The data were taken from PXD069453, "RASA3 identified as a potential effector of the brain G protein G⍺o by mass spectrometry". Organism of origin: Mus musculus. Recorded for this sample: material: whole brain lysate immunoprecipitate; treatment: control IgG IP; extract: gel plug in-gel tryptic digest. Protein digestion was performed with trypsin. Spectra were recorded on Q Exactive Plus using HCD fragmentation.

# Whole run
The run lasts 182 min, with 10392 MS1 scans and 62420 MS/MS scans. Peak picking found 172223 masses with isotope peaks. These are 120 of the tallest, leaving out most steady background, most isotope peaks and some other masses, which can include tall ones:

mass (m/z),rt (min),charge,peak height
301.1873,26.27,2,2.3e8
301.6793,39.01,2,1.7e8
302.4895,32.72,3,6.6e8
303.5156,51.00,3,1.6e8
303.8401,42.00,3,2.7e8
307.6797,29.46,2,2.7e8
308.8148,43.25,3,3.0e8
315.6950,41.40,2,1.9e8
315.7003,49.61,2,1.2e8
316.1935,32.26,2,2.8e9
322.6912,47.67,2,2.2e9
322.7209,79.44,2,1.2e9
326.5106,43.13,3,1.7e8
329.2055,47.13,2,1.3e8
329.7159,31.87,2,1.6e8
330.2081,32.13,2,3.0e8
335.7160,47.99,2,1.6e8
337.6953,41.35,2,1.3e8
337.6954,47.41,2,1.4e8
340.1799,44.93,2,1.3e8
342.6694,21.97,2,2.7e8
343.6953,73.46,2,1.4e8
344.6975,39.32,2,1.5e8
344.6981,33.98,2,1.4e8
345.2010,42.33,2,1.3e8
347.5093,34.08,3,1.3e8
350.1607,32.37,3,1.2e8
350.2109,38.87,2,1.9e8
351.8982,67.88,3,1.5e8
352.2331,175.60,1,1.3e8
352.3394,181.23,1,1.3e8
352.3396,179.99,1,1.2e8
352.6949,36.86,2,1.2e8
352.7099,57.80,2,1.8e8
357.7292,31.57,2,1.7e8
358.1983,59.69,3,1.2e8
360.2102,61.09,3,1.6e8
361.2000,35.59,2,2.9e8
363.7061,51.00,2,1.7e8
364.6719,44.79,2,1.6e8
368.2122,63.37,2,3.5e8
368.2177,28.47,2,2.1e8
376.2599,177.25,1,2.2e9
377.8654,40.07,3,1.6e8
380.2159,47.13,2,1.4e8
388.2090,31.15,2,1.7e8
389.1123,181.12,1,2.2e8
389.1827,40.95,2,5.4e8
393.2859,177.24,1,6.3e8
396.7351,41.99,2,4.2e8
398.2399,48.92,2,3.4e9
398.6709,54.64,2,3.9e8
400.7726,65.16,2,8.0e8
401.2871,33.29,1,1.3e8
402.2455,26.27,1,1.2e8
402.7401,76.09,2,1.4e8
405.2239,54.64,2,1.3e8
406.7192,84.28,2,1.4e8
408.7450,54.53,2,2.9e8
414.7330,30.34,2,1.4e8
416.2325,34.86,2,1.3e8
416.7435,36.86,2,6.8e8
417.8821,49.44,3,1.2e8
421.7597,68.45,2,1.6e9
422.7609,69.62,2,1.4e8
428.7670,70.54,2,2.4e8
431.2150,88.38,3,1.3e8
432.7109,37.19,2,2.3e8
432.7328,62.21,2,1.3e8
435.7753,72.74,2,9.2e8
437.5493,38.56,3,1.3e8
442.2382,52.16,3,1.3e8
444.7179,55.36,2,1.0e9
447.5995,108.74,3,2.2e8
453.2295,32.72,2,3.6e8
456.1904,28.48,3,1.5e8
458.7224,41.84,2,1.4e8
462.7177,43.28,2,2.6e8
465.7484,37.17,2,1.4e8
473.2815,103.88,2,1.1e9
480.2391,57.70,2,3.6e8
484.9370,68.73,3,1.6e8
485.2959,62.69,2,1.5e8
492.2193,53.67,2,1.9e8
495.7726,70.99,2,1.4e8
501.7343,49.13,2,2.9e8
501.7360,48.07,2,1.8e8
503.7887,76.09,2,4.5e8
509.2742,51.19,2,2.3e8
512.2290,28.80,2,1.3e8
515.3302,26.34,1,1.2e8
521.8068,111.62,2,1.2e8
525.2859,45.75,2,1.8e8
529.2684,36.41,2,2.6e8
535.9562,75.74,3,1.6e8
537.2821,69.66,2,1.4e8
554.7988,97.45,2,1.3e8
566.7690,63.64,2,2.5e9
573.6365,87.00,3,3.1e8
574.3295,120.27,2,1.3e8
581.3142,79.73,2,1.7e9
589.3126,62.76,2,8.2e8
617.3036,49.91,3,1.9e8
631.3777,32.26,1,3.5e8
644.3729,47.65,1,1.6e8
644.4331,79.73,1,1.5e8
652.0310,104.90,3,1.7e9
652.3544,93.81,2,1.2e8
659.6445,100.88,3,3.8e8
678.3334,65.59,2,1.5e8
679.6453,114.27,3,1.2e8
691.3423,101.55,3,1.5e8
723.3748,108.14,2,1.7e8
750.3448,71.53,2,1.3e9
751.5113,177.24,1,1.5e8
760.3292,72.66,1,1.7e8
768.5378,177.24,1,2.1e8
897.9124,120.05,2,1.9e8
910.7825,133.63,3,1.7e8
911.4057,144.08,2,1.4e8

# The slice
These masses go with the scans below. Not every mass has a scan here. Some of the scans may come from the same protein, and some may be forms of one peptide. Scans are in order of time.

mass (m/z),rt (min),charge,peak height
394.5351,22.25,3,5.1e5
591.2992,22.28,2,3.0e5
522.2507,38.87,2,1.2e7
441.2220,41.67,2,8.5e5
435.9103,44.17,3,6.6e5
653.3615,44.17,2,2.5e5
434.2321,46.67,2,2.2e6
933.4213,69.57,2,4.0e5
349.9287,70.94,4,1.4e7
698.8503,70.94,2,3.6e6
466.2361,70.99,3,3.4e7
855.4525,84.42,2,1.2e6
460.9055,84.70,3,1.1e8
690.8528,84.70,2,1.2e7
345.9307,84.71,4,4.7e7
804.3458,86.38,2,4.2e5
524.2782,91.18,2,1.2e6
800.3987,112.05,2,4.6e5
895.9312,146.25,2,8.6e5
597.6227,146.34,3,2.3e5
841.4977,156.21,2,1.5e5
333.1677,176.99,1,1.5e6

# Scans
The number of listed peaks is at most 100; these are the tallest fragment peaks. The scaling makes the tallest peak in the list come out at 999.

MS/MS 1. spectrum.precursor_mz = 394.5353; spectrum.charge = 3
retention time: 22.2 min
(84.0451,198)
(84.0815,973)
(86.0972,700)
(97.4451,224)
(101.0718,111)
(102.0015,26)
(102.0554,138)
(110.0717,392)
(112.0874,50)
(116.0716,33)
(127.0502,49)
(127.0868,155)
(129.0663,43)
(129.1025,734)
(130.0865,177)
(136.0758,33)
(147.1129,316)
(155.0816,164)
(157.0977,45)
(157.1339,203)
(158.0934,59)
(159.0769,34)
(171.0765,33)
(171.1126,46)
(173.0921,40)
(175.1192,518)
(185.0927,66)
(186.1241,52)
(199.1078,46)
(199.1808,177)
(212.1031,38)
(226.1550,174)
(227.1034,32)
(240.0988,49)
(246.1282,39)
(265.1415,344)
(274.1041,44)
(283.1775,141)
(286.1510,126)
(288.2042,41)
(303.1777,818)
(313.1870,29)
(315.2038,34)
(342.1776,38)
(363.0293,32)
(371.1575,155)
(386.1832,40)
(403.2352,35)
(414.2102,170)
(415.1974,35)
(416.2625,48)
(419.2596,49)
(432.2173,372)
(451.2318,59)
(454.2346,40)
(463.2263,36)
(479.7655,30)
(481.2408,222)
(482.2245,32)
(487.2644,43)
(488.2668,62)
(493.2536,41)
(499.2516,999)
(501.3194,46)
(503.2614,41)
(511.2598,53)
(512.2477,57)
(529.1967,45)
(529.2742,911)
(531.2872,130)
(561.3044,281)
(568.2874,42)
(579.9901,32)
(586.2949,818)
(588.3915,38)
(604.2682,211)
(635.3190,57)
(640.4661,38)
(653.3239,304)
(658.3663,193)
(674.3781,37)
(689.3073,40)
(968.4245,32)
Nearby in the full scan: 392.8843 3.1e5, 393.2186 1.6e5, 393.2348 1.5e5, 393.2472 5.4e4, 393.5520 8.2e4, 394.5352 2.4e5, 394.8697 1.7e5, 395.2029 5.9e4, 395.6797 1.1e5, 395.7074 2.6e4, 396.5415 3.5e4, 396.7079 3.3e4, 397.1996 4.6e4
Fragment annotation: 175.1192: y1, 303.1777: y2, 432.2173: y3, 529.2742: y4, 265.1415: y4^2, 586.2949: y5, 342.1776: y6^2, 226.1550: b2, 313.1870: b3, 157.0977: b3^2, 499.2516: b5, 653.3239: b7, 158.0934: y1-NH3, 286.1510: y2-NH3, 414.2102: y3-H2O, 415.1974: y3-NH3, 511.2598: y4-H2O, 512.2477: y4-NH3, 568.2874: y5-H2O, 481.2408: b5-H2O, 482.2245: b5-NH3, 635.3190: b7-H2O, 127.0868: internal-GP-CO, 155.0816: internal-GP, 185.0927: internal-PS, 199.1078: internal-PE-CO, 212.1031: internal-GPG, 227.1034: internal-PE, 274.1041: internal-SEG, 371.1575: internal-PSEG, 84.0451: Imm-E-H2O, 84.0815: Imm-K-NH3, 101.0718: Imm-Q, 102.0554: Imm-E, 112.0874: Imm-R-NH3
Top candidate: KPSEGPGPEQR
Reliability: 99%
Lower-ranked matches: -
Source protein: Rho guanine nucleotide exchange factor 11 (Arhgef11, Q68FM7)

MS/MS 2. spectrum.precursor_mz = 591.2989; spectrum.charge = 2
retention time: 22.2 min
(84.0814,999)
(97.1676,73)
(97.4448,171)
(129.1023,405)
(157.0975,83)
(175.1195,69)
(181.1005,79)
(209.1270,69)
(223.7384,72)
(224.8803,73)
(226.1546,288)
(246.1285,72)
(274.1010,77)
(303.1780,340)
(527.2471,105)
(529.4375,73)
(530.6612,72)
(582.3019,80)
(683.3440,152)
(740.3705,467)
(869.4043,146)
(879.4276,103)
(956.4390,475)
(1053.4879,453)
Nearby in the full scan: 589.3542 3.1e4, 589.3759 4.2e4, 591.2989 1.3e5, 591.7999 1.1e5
Same neutral mass as scan 1, in a different charge state and at about the same time. Recurring here: that scan's b2, y1 and y2.
Fragment annotation: 175.1195: y1, 303.1780: y2, 683.3440: y6, 740.3705: y7, 869.4043: y8, 956.4390: y9, 1053.4879: y10, 527.2471: y10^2, 226.1546: b2, 879.4276: b9, 209.1270: b2-NH3, 582.3019: p-H2O^2, 274.1010: internal-SEG, 84.0814: Imm-K-NH3
Top candidate: KPSEGPGPEQR
Reliability: 99%
Lower-ranked matches: -
Source protein: Rho guanine nucleotide exchange factor 11 (Arhgef11, Q68FM7)

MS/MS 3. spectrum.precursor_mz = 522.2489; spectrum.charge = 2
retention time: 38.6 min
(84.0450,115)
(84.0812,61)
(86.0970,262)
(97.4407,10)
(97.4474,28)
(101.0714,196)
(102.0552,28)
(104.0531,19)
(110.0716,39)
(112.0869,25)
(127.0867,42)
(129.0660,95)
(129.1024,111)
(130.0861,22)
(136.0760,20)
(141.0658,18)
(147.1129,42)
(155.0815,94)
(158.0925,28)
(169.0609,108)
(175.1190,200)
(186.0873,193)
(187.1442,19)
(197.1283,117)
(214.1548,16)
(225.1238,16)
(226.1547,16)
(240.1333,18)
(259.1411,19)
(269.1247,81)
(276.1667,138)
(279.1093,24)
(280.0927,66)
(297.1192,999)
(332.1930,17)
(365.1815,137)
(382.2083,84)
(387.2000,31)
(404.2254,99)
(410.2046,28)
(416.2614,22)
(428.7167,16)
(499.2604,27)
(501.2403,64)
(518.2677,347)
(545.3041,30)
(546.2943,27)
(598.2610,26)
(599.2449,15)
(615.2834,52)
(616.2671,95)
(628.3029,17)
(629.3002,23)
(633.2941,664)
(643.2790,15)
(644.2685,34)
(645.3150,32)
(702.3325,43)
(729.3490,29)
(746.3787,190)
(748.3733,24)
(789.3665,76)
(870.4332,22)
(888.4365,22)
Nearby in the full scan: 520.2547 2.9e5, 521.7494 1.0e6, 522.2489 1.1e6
Fragment annotation: nothing assigned
Top candidate: unassigned

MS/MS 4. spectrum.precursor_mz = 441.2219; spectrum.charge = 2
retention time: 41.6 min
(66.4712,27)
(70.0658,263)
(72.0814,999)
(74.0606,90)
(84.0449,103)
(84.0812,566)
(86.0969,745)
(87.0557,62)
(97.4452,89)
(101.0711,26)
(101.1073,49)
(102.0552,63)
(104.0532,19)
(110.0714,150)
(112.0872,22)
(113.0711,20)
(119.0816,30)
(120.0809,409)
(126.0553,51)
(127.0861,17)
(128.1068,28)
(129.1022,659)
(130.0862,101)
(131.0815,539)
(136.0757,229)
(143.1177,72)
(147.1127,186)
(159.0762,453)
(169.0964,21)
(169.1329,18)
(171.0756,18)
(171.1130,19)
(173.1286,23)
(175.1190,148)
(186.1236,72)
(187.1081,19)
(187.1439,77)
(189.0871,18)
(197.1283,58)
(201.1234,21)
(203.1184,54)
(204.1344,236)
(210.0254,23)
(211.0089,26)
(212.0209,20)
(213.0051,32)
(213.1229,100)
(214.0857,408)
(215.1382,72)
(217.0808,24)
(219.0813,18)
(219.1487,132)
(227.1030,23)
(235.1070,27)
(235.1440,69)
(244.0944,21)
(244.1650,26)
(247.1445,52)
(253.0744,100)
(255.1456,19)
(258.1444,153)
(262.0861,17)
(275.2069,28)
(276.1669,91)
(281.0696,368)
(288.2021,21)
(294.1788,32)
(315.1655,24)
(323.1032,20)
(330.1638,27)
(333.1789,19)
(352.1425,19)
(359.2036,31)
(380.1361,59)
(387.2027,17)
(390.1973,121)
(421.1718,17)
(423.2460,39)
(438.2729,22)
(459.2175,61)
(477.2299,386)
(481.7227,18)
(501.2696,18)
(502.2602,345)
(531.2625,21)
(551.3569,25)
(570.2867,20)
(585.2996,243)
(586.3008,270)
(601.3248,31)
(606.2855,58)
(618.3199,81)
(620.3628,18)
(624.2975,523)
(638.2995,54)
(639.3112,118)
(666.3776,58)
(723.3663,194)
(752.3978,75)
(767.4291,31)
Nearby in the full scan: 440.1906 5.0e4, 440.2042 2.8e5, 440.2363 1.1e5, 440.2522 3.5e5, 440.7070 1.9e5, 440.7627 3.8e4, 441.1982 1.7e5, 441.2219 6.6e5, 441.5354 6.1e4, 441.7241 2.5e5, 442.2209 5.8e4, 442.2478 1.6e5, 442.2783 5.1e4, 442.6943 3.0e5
Fragment annotation: 147.1127: y1, 204.1344: y2, 333.1789: y3, 390.1973: y4, 477.2299: y5, 624.2975: y6, 723.3663: y7, 159.0762: b2, 258.1444: b3, 129.1022: y1-H2O, 130.0862: y1-NH3, 186.1236: y2-H2O, 187.1081: y2-NH3, 315.1655: y3-H2O, 459.2175: y5-H2O, 606.2855: y6-H2O, 387.2027: b4-H2O, 131.0815: a2, 244.0944: internal-GEG, 421.1718: internal-FSGE, 72.0814: Imm-V, 84.0449: Imm-E-H2O, 84.0812: Imm-K-NH3, 101.1073: Imm-K, 102.0552: Imm-E, 120.0809: Imm-F
Top candidate: SAVFSGEGK
Reliability: 99%
Lower-ranked matches: -
Source protein: Pleckstrin homology domain-containing family A member 6 (Plekha6, Q7TQG1)

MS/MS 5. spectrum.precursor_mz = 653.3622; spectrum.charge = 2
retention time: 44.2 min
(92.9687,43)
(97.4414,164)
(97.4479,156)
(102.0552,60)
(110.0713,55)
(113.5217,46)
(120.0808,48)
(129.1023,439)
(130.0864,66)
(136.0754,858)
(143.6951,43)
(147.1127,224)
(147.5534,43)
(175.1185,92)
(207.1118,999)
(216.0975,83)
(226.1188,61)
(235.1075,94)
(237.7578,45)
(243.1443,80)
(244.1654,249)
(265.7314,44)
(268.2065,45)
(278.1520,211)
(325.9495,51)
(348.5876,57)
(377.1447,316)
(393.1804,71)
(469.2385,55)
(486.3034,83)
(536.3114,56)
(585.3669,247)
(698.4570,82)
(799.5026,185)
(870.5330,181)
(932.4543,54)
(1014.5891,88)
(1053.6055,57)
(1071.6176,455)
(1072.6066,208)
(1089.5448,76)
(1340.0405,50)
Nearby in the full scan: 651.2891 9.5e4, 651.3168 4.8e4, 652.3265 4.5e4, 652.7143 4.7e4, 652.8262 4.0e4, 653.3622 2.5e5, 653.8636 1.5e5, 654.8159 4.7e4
Fragment annotation: 147.1127: y1, 244.1654: y2, 486.3034: y4, 585.3669: y5, 698.4570: y6, 799.5026: y7, 870.5330: y8, 1014.5891: y10, 1071.6176: y11, 536.3114: y11^2, 235.1075: b2, 129.1023: y1-H2O, 130.0864: y1-NH3, 1053.6055: y11-H2O, 207.1118: a2, 216.0975: internal-GSA, 243.1443: internal-NK, 136.0754: Imm-Y
Top candidate: AYGGSATIVNKPK
Reliability: 99%
Lower-ranked matches: -
Source protein: Transmembrane and coiled-coil domain protein 3 (Tmcc3, Q8R310)

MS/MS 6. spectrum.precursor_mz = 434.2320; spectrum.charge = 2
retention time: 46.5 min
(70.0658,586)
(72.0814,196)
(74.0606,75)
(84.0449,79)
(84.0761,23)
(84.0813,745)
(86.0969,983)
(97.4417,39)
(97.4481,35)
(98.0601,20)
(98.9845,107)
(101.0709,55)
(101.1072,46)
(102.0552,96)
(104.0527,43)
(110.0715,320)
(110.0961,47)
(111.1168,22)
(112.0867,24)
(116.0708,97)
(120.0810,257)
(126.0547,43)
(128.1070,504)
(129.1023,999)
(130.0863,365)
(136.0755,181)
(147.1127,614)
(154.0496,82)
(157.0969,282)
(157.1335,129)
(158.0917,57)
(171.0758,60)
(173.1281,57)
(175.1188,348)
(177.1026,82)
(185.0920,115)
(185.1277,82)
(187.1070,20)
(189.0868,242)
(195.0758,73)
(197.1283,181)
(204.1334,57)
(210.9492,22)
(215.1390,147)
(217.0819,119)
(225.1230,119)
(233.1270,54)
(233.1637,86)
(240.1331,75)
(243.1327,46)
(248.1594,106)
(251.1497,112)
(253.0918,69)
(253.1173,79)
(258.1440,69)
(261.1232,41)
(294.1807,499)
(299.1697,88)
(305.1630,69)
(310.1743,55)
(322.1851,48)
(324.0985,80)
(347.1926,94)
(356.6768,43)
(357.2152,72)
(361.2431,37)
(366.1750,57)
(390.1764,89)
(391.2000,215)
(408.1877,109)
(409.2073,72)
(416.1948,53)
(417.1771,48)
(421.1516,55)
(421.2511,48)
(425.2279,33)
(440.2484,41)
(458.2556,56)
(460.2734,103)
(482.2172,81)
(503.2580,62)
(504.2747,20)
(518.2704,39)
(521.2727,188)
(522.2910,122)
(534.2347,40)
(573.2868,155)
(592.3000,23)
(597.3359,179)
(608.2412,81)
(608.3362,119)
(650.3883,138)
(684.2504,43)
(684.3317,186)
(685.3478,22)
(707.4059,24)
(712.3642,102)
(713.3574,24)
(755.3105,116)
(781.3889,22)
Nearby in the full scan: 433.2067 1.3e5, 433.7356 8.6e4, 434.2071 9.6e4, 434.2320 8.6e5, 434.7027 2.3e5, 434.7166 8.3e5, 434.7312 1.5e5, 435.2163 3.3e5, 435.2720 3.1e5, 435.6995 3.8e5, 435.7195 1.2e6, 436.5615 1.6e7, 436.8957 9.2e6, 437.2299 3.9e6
Fragment annotation: 147.1127: y1, 347.1926: y3, 460.2734: y4, 597.3359: y5, 299.1697: y5^2, 712.3642: y6, 408.1877: b3, 521.2727: b4, 129.1023: y1-H2O, 130.0863: y1-NH3, 258.1440: y2-H2O, 253.1173: b2-H2O, 390.1764: b3-H2O, 503.2580: b4-H2O, 128.1070: a1, 243.1327: a2, 425.2279: p-H2O^2, 322.1851: internal-HLA, 366.1750: internal-DHL, 84.0449: Imm-E-H2O, 84.0813: Imm-K-NH3, 86.0969: Imm-L/I, 101.1072: Imm-K, 102.0552: Imm-E, 110.0715: Imm-H
Top candidate: [Acetyl]-LDHLAEK
Reliability: 85%
Lower-ranked matches: -
Source protein: Alpha-actinin-1 (Actn1, Q7TPR4) (or a close relative)

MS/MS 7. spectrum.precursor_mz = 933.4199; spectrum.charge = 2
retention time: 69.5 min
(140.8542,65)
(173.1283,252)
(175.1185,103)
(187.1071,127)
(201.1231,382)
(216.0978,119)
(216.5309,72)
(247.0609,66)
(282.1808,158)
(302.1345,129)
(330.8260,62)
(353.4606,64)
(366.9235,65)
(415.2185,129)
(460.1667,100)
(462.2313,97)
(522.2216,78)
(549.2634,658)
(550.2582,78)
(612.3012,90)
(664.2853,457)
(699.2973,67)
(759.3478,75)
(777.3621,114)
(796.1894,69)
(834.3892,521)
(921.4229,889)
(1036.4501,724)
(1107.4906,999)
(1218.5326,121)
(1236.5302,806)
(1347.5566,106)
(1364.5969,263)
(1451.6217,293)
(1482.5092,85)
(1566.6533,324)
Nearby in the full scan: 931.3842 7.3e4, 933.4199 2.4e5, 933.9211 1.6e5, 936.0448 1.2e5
Fragment annotation: 175.1185: y1, 462.2313: y4, 549.2634: y5, 664.2853: y6, 777.3621: y7, 834.3892: y8, 921.4229: y9, 1036.4501: y10, 1107.4906: y11, 1236.5302: y12, 1364.5969: y13, 1451.6217: y14, 1566.6533: y15, 201.1231: b2, 415.2185: b4, 759.3478: b7, 1218.5326: y12-H2O, 1347.5566: y13-NH3, 282.1808: b3-H2O, 612.3012: b6-H2O, 173.1283: a2, 187.1071: internal-SV, 216.0978: internal-SQ, 302.1345: internal-SVD, 460.1667: internal-DSQE
Top candidate: LSVDSQEADSGLDSGTER
Reliability: 99%
Lower-ranked matches: -
Source protein: Rho guanine nucleotide exchange factor 11 (Arhgef11, Q68FM7)

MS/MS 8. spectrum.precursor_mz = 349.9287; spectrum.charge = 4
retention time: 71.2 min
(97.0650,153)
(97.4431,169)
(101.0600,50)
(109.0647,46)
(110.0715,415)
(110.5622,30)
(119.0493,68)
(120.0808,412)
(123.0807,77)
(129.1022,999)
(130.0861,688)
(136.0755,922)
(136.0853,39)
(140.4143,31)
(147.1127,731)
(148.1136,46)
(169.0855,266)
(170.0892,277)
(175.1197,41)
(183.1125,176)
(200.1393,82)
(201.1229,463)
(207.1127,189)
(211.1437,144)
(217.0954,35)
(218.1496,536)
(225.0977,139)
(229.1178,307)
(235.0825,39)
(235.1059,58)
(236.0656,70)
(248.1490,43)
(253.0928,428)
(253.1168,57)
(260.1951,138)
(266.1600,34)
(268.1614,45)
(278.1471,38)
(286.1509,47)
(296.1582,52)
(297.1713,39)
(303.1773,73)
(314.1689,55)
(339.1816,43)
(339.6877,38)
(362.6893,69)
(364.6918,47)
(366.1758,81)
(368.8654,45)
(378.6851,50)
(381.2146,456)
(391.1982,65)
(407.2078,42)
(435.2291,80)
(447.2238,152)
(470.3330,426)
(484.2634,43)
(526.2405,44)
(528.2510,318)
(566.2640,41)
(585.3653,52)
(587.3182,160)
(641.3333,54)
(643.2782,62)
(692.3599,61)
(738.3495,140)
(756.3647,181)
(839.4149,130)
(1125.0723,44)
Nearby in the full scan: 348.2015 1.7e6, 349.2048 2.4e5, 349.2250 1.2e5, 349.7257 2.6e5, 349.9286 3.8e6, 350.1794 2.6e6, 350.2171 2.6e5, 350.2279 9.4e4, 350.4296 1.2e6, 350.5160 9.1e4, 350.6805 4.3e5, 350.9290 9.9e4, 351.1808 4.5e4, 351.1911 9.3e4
Fragment annotation: 147.1127: y1, 218.1496: y2, 381.2146: y3, 528.2510: y4, 229.1178: b2, 366.1758: b3, 641.3333: b5, 756.3647: b6, 378.6851: b6^2, 435.2291: b7^2, 129.1022: y1-H2O, 130.0861: y1-NH3, 200.1393: y2-H2O, 692.3599: y6-CH4SO, 738.3495: b6-H2O, 201.1229: a2, 207.1127: internal-YA-CO, 225.0977: internal-DH-CO, 235.1059: internal-YA, 253.0928: internal-DH, 266.1600: internal-HK, 391.1982: internal-KFD, 110.0715: Imm-H, 120.0808: Imm-F, 136.0755: Imm-Y
Top candidate: LDHKFDLM[Oxidation]YAK
Reliability: 99%
Lower-ranked matches: -
Source protein: Tubulin alpha-1A chain (Tuba1a, P68369) (or a close relative)

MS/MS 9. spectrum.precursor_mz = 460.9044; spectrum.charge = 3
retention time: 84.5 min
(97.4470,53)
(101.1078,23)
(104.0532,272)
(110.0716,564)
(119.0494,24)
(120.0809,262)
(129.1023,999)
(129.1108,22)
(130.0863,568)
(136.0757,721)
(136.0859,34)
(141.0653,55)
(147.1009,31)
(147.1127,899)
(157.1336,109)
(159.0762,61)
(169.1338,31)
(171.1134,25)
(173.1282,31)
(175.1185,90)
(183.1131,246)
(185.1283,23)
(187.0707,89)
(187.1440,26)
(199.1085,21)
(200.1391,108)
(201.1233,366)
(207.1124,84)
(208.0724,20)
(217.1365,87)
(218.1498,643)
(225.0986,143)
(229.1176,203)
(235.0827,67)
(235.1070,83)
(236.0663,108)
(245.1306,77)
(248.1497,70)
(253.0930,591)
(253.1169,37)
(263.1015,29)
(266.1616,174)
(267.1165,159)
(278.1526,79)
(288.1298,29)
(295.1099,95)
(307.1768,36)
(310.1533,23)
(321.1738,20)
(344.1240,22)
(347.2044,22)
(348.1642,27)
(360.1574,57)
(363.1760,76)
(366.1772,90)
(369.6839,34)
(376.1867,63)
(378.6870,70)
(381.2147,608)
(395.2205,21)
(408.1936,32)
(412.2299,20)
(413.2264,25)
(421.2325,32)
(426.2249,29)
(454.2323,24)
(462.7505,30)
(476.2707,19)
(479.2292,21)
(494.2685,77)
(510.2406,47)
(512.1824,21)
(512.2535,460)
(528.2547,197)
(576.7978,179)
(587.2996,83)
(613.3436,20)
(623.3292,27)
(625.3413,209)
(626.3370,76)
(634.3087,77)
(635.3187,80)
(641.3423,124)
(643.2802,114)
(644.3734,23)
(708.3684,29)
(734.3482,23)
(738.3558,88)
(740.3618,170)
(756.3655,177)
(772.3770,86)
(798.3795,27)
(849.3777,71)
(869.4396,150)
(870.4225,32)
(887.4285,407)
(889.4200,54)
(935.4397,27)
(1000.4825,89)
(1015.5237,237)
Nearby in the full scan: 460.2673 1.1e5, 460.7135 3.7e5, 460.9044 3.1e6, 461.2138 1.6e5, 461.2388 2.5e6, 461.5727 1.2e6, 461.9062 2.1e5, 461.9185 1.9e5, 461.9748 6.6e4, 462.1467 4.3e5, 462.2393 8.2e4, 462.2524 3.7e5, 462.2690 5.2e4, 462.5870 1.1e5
Relative to scan 8, this peptide measures about 15.99 Da lighter. Shared peaks include that scan's b2, b3, b5, b6, b6^2, y1, y2 and y3. Moved by the same mass: scan 8's y4 to 512.2535.
Fragment annotation: 147.1127: y1, 218.1498: y2, 381.2147: y3, 512.2535: y4, 625.3413: y5, 740.3618: y6, 887.4285: y7, 1015.5237: y8, 576.7978: y9^2, 634.3087: y10^2, 229.1176: b2, 366.1772: b3, 494.2685: b4, 641.3423: b5, 321.1738: b5^2, 756.3655: b6, 378.6870: b6^2, 869.4396: b7, 1000.4825: b8, 129.1023: y1-H2O, 130.0863: y1-NH3, 200.1391: y2-H2O, 348.1642: b3-H2O, 623.3292: b5-H2O, 738.3558: b6-H2O, 369.6839: b6-H2O^2, 426.2249: b7-H2O^2, 201.1233: a2, 613.3436: a5, 207.1124: internal-YA-CO, 217.1365: internal-LM-CO, 225.0986: internal-DH-CO, 235.1070: internal-YA, 245.1306: internal-LM, 253.0930: internal-DH, 263.1015: internal-FD, 266.1616: internal-HK, 267.1165: internal-MY-CO, 295.1099: internal-MY, 360.1574: internal-DLM, 376.1867: internal-FDL, 408.1936: internal-LMY, 413.2264: internal-HKF, 479.2292: internal-LMYA, 528.2547: internal-DHKF, 101.1078: Imm-K, 104.0532: Imm-M, 110.0716: Imm-H, 120.0809: Imm-F, 136.0757: Imm-Y
Top candidate: LDHKFDLMYAK
Reliability: 99%
Lower-ranked matches: -
Source protein: Tubulin alpha-1A chain (Tuba1a, P68369) (or a close relative)

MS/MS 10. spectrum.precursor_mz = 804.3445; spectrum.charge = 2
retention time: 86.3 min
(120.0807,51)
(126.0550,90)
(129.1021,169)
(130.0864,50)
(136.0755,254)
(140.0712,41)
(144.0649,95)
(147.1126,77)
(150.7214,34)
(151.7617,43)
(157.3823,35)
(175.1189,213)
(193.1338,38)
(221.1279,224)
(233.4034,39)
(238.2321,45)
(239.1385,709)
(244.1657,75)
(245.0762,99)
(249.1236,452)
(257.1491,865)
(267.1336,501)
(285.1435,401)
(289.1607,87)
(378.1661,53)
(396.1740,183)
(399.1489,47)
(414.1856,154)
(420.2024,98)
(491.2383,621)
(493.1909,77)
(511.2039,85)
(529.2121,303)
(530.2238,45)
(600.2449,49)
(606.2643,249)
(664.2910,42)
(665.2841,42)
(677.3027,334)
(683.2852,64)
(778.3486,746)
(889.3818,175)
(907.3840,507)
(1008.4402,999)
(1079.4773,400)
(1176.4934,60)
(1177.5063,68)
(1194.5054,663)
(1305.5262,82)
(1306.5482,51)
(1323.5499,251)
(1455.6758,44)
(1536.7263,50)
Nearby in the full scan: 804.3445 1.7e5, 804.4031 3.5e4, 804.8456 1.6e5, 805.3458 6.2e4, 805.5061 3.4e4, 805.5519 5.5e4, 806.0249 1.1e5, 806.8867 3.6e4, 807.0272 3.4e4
Fragment annotation: nothing assigned
Top candidate: not identified

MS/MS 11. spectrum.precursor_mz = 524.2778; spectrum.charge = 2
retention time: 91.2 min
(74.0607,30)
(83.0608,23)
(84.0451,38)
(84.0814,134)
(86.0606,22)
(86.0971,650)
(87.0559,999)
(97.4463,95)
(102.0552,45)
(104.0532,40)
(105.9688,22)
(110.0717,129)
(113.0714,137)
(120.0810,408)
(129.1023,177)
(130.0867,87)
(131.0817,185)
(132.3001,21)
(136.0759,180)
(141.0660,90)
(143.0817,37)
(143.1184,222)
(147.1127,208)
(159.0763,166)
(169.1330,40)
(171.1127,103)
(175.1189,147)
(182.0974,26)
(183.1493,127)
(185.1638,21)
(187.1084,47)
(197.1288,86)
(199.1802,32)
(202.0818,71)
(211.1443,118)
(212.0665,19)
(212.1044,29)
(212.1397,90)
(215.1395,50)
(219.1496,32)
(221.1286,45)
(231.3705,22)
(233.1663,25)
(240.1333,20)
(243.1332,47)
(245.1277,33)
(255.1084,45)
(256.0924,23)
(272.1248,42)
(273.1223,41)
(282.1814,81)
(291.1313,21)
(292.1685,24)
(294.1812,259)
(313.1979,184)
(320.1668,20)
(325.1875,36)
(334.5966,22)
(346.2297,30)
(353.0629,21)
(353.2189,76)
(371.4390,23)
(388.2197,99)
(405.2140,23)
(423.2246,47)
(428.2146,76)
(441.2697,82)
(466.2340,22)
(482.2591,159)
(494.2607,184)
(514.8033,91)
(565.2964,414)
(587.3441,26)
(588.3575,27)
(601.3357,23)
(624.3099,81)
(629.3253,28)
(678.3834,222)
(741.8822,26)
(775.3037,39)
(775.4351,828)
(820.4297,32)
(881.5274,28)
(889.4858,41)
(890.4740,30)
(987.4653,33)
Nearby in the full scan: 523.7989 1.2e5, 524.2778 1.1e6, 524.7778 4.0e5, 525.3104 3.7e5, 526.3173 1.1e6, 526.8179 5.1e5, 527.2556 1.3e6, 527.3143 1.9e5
Fragment annotation: 147.1127: y1, 294.1812: y2, 423.2246: y3, 494.2607: y4, 565.2964: y5, 678.3834: y6, 775.4351: y7, 388.2197: y7^2, 889.4858: y8, 159.0763: b2, 273.1223: b3, 129.1023: y1-H2O, 130.0867: y1-NH3, 405.2140: y3-H2O, 141.0660: b2-H2O, 255.1084: b3-H2O, 256.0924: b3-NH3, 466.2340: b5-NH3, 131.0817: a2, 245.1277: a3, 143.0817: internal-AA, 183.1493: internal-PL-CO, 202.0818: internal-SN, 211.1443: internal-PL, 212.1044: internal-NP, 272.1248: internal-AAE, 282.1814: internal-PLA, 325.1875: internal-NPL, 353.2189: internal-PLAA, 482.2591: internal-PLAAE, 629.3253: internal-PLAAEF, 84.0451: Imm-E-H2O, 84.0814: Imm-K-NH3, 86.0971: Imm-L/I, 87.0559: Imm-N, 102.0552: Imm-E, 120.0810: Imm-F
Top candidate: ASNPLAAEFK
Reliability: 99%
Lower-ranked matches: -
Source protein: Rho guanine nucleotide exchange factor 11 (Arhgef11, Q68FM7)

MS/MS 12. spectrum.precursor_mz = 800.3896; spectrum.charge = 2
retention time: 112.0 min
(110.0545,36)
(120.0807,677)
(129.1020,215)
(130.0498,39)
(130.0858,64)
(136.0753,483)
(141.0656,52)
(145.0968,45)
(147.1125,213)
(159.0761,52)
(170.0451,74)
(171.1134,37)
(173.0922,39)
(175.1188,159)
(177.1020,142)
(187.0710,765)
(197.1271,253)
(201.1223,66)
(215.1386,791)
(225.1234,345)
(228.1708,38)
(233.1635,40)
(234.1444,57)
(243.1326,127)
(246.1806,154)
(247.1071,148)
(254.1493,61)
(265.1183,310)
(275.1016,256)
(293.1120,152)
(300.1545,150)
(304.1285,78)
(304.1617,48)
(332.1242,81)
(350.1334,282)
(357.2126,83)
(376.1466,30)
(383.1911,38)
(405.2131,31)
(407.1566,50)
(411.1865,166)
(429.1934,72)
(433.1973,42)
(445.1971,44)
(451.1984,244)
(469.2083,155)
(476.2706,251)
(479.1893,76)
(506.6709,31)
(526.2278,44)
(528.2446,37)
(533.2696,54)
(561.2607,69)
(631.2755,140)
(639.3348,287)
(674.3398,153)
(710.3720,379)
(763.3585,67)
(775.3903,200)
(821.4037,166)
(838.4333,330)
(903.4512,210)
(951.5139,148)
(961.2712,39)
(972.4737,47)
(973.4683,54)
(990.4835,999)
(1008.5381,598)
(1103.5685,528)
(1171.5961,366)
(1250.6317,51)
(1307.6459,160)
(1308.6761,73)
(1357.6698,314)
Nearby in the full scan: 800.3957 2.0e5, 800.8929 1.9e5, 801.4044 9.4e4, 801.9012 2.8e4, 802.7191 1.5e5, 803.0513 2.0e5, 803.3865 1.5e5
Fragment annotation: 175.1188: y1, 304.1617: y2, 433.1973: y3, 561.2607: y4, 674.3398: y5, 775.3903: y6, 903.4512: y7, 990.4835: y8, 1103.5685: y9, 1250.6317: y10, 1307.6459: y11, 293.1120: b2, 350.1334: b3, 972.4737: y8-H2O, 973.4683: y8-NH3, 275.1016: b2-H2O, 332.1242: b3-H2O, 479.1893: b4-H2O, 265.1183: a2, 405.2131: internal-GFIS, 120.0807: Imm-F, 136.0753: Imm-Y
Top candidate: EYGFISQTLQEER
Reliability: 99%
Lower-ranked matches: -
Source protein: Transmembrane and coiled-coil domain protein 3 (Tmcc3, Q8R310)

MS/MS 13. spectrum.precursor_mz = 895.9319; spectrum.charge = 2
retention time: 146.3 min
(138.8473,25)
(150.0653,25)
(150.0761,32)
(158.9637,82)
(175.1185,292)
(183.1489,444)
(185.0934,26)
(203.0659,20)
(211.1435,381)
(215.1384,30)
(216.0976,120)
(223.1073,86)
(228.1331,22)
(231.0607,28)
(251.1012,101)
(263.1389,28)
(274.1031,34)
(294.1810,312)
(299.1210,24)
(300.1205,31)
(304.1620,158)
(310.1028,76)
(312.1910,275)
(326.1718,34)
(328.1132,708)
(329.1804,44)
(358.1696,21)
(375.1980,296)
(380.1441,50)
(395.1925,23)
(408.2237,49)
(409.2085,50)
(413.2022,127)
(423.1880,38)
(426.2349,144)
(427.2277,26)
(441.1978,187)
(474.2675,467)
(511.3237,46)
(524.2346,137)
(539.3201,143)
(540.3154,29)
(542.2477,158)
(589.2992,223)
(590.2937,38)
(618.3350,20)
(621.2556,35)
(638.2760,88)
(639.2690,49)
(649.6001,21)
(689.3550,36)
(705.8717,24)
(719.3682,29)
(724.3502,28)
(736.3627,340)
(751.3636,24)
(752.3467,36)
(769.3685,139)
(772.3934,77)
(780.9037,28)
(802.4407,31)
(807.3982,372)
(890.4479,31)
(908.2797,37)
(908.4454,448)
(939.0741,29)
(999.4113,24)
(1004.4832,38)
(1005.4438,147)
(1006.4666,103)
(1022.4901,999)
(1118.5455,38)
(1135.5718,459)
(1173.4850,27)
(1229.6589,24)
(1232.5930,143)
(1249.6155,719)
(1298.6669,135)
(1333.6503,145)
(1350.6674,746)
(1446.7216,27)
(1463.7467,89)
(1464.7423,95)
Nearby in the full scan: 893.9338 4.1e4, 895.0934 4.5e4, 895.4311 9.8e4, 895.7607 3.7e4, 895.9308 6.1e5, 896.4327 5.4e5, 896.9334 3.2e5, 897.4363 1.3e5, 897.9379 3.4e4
Fragment annotation: 175.1185: y1, 304.1620: y2, 375.1980: y3, 474.2675: y4, 589.2992: y5, 736.3627: y6, 807.3982: y7, 908.4454: y8, 1022.4901: y9, 1135.5718: y10, 1249.6155: y11, 1350.6674: y12, 1463.7467: y13, 780.9037: y14^2, 231.0607: b2, 328.1132: b3, 441.1978: b4, 542.2477: b5, 769.3685: b7, 358.1696: y3-NH3, 1004.4832: y9-H2O, 1118.5455: y10-NH3, 1232.5930: y11-NH3, 1446.7216: y13-NH3, 772.3934: y14-NH3^2, 310.1028: b3-H2O, 423.1880: b4-H2O, 524.2346: b5-H2O, 638.2760: b6-H2O, 751.3636: b7-H2O, 752.3467: b7-NH3, 203.0659: a2, 300.1205: a3, 413.2022: a4, 183.1489: internal-PL-CO, 211.1435: internal-PL, 215.1384: internal-LT, 216.0976: internal-TN, 228.1331: internal-NL, 294.1810: internal-PLT-H2O, 312.1910: internal-PLT, 326.1718: internal-DPL, 329.1804: internal-LTN, 426.2349: internal-PLTN, 539.3201: internal-PLTNL, 1464.7423: y13 13C
Top candidate: DDPLTNLNTAFDVAER
Reliability: 99%
Lower-ranked matches: -
Source protein: Alpha-actinin-1 (Actn1, Q7TPR4)

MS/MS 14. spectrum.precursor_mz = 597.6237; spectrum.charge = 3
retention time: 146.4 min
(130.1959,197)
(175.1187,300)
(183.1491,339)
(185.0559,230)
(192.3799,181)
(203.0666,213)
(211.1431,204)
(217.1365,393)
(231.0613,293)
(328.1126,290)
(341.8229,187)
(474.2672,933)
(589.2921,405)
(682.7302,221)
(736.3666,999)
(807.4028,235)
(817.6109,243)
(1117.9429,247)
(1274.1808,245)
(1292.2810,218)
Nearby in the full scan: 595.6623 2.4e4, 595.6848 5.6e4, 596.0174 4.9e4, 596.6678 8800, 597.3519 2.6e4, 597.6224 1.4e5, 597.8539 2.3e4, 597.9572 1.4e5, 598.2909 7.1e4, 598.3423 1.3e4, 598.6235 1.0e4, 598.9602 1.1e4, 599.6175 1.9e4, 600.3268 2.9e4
The same neutral mass as scan 13, in a different charge state and at about the same time. Shared peaks include that scan's b2, b3, y1, y4, y5, y6 and y7.
Fragment annotation: 175.1187: y1, 474.2672: y4, 589.2921: y5, 736.3666: y6, 807.4028: y7, 231.0613: b2, 328.1126: b3, 203.0666: a2, 183.1491: internal-PL-CO, 211.1431: internal-PL
Top candidate: DDPLTNLNTAFDVAER
Reliability: 90%
Lower-ranked matches: -
Source protein: Alpha-actinin-1 (Actn1, Q7TPR4)

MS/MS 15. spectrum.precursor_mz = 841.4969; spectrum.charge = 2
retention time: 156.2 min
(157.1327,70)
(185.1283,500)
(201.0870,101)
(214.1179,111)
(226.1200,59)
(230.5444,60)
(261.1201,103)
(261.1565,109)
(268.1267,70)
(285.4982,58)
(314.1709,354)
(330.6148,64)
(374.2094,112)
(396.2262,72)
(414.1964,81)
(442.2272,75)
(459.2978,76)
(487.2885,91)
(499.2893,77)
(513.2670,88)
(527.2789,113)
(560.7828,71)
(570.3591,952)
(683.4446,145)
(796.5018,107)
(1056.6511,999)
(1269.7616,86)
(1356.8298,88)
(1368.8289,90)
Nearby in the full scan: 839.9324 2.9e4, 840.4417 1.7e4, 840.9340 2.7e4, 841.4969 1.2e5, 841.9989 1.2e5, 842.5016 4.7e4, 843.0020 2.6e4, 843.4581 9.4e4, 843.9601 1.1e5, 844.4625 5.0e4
Fragment annotation: 261.1565: y2, 570.3591: y5, 683.4446: y6, 1056.6511: y9, 1269.7616: y12, 1368.8289: y13, 185.1283: b2, 314.1709: b3, 527.2789: b6, 157.1327: a2, 499.2893: a6, 201.0870: internal-AE, 214.1179: internal-VN, 374.2094: internal-PYL, 487.2885: internal-PYLL
Top candidate: IAEVGGVPYLLPLVNK
Reliability: 99%
Lower-ranked matches: -
Source protein: Ester hydrolase C11orf54 homolog (Q91V76)

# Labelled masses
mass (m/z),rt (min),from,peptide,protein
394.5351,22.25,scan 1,KPSEGPGPEQR,Arhgef11
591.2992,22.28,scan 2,KPSEGPGPEQR,Arhgef11
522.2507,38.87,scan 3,no label,-
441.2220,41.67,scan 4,SAVFSGEGK,Plekha6
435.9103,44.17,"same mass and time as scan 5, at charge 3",AYGGSATIVNKPK,Tmcc3
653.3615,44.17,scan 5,AYGGSATIVNKPK,Tmcc3
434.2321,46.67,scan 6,[Acetyl]-LDHLAEK,Actn1 (or a close relative)
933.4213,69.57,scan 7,LSVDSQEADSGLDSGTER,Arhgef11
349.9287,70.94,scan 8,LDHKFDLM[Oxidation]YAK,Tuba1a (or a close relative)
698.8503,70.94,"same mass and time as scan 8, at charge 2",LDHKFDLM[Oxidation]YAK,Tuba1a (or a close relative)
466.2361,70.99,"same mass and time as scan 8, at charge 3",LDHKFDLM[Oxidation]YAK,Tuba1a (or a close relative)
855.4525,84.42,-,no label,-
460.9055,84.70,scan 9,LDHKFDLMYAK,Tuba1a (or a close relative)
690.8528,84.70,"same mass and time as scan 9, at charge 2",LDHKFDLMYAK,Tuba1a (or a close relative)
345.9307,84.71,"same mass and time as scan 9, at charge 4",LDHKFDLMYAK,Tuba1a (or a close relative)
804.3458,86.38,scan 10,no label,-
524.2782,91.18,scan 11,ASNPLAAEFK,Arhgef11
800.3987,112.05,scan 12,EYGFISQTLQEER,Tmcc3
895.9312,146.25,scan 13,DDPLTNLNTAFDVAER,Actn1
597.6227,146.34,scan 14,DDPLTNLNTAFDVAER,Actn1
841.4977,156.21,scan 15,IAEVGGVPYLLPLVNK,Ester hydrolase C11orf54 homolog (Q91V76)
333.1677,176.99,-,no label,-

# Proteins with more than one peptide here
- Scans 1, 2, 7 and 11: 3 peptides of Rho guanine nucleotide exchange factor 11 (Arhgef11, Q68FM7). These scans cover residues 252-269, 978-987 and 1158-1168 of its 1552 residues.
- Scans 5 and 12: 2 peptides of Transmembrane and coiled-coil domain protein 3 (Tmcc3, Q8R310). These scans cover residues 238-250 and 318-330 of its 477 residues.
- Scans 6, 13 and 14: 2 peptides of Alpha-actinin-1 (Actn1, Q7TPR4). These scans cover residues 199-214 and 392-398 of its 892 residues. 1 of the peptides could also come from a close relative.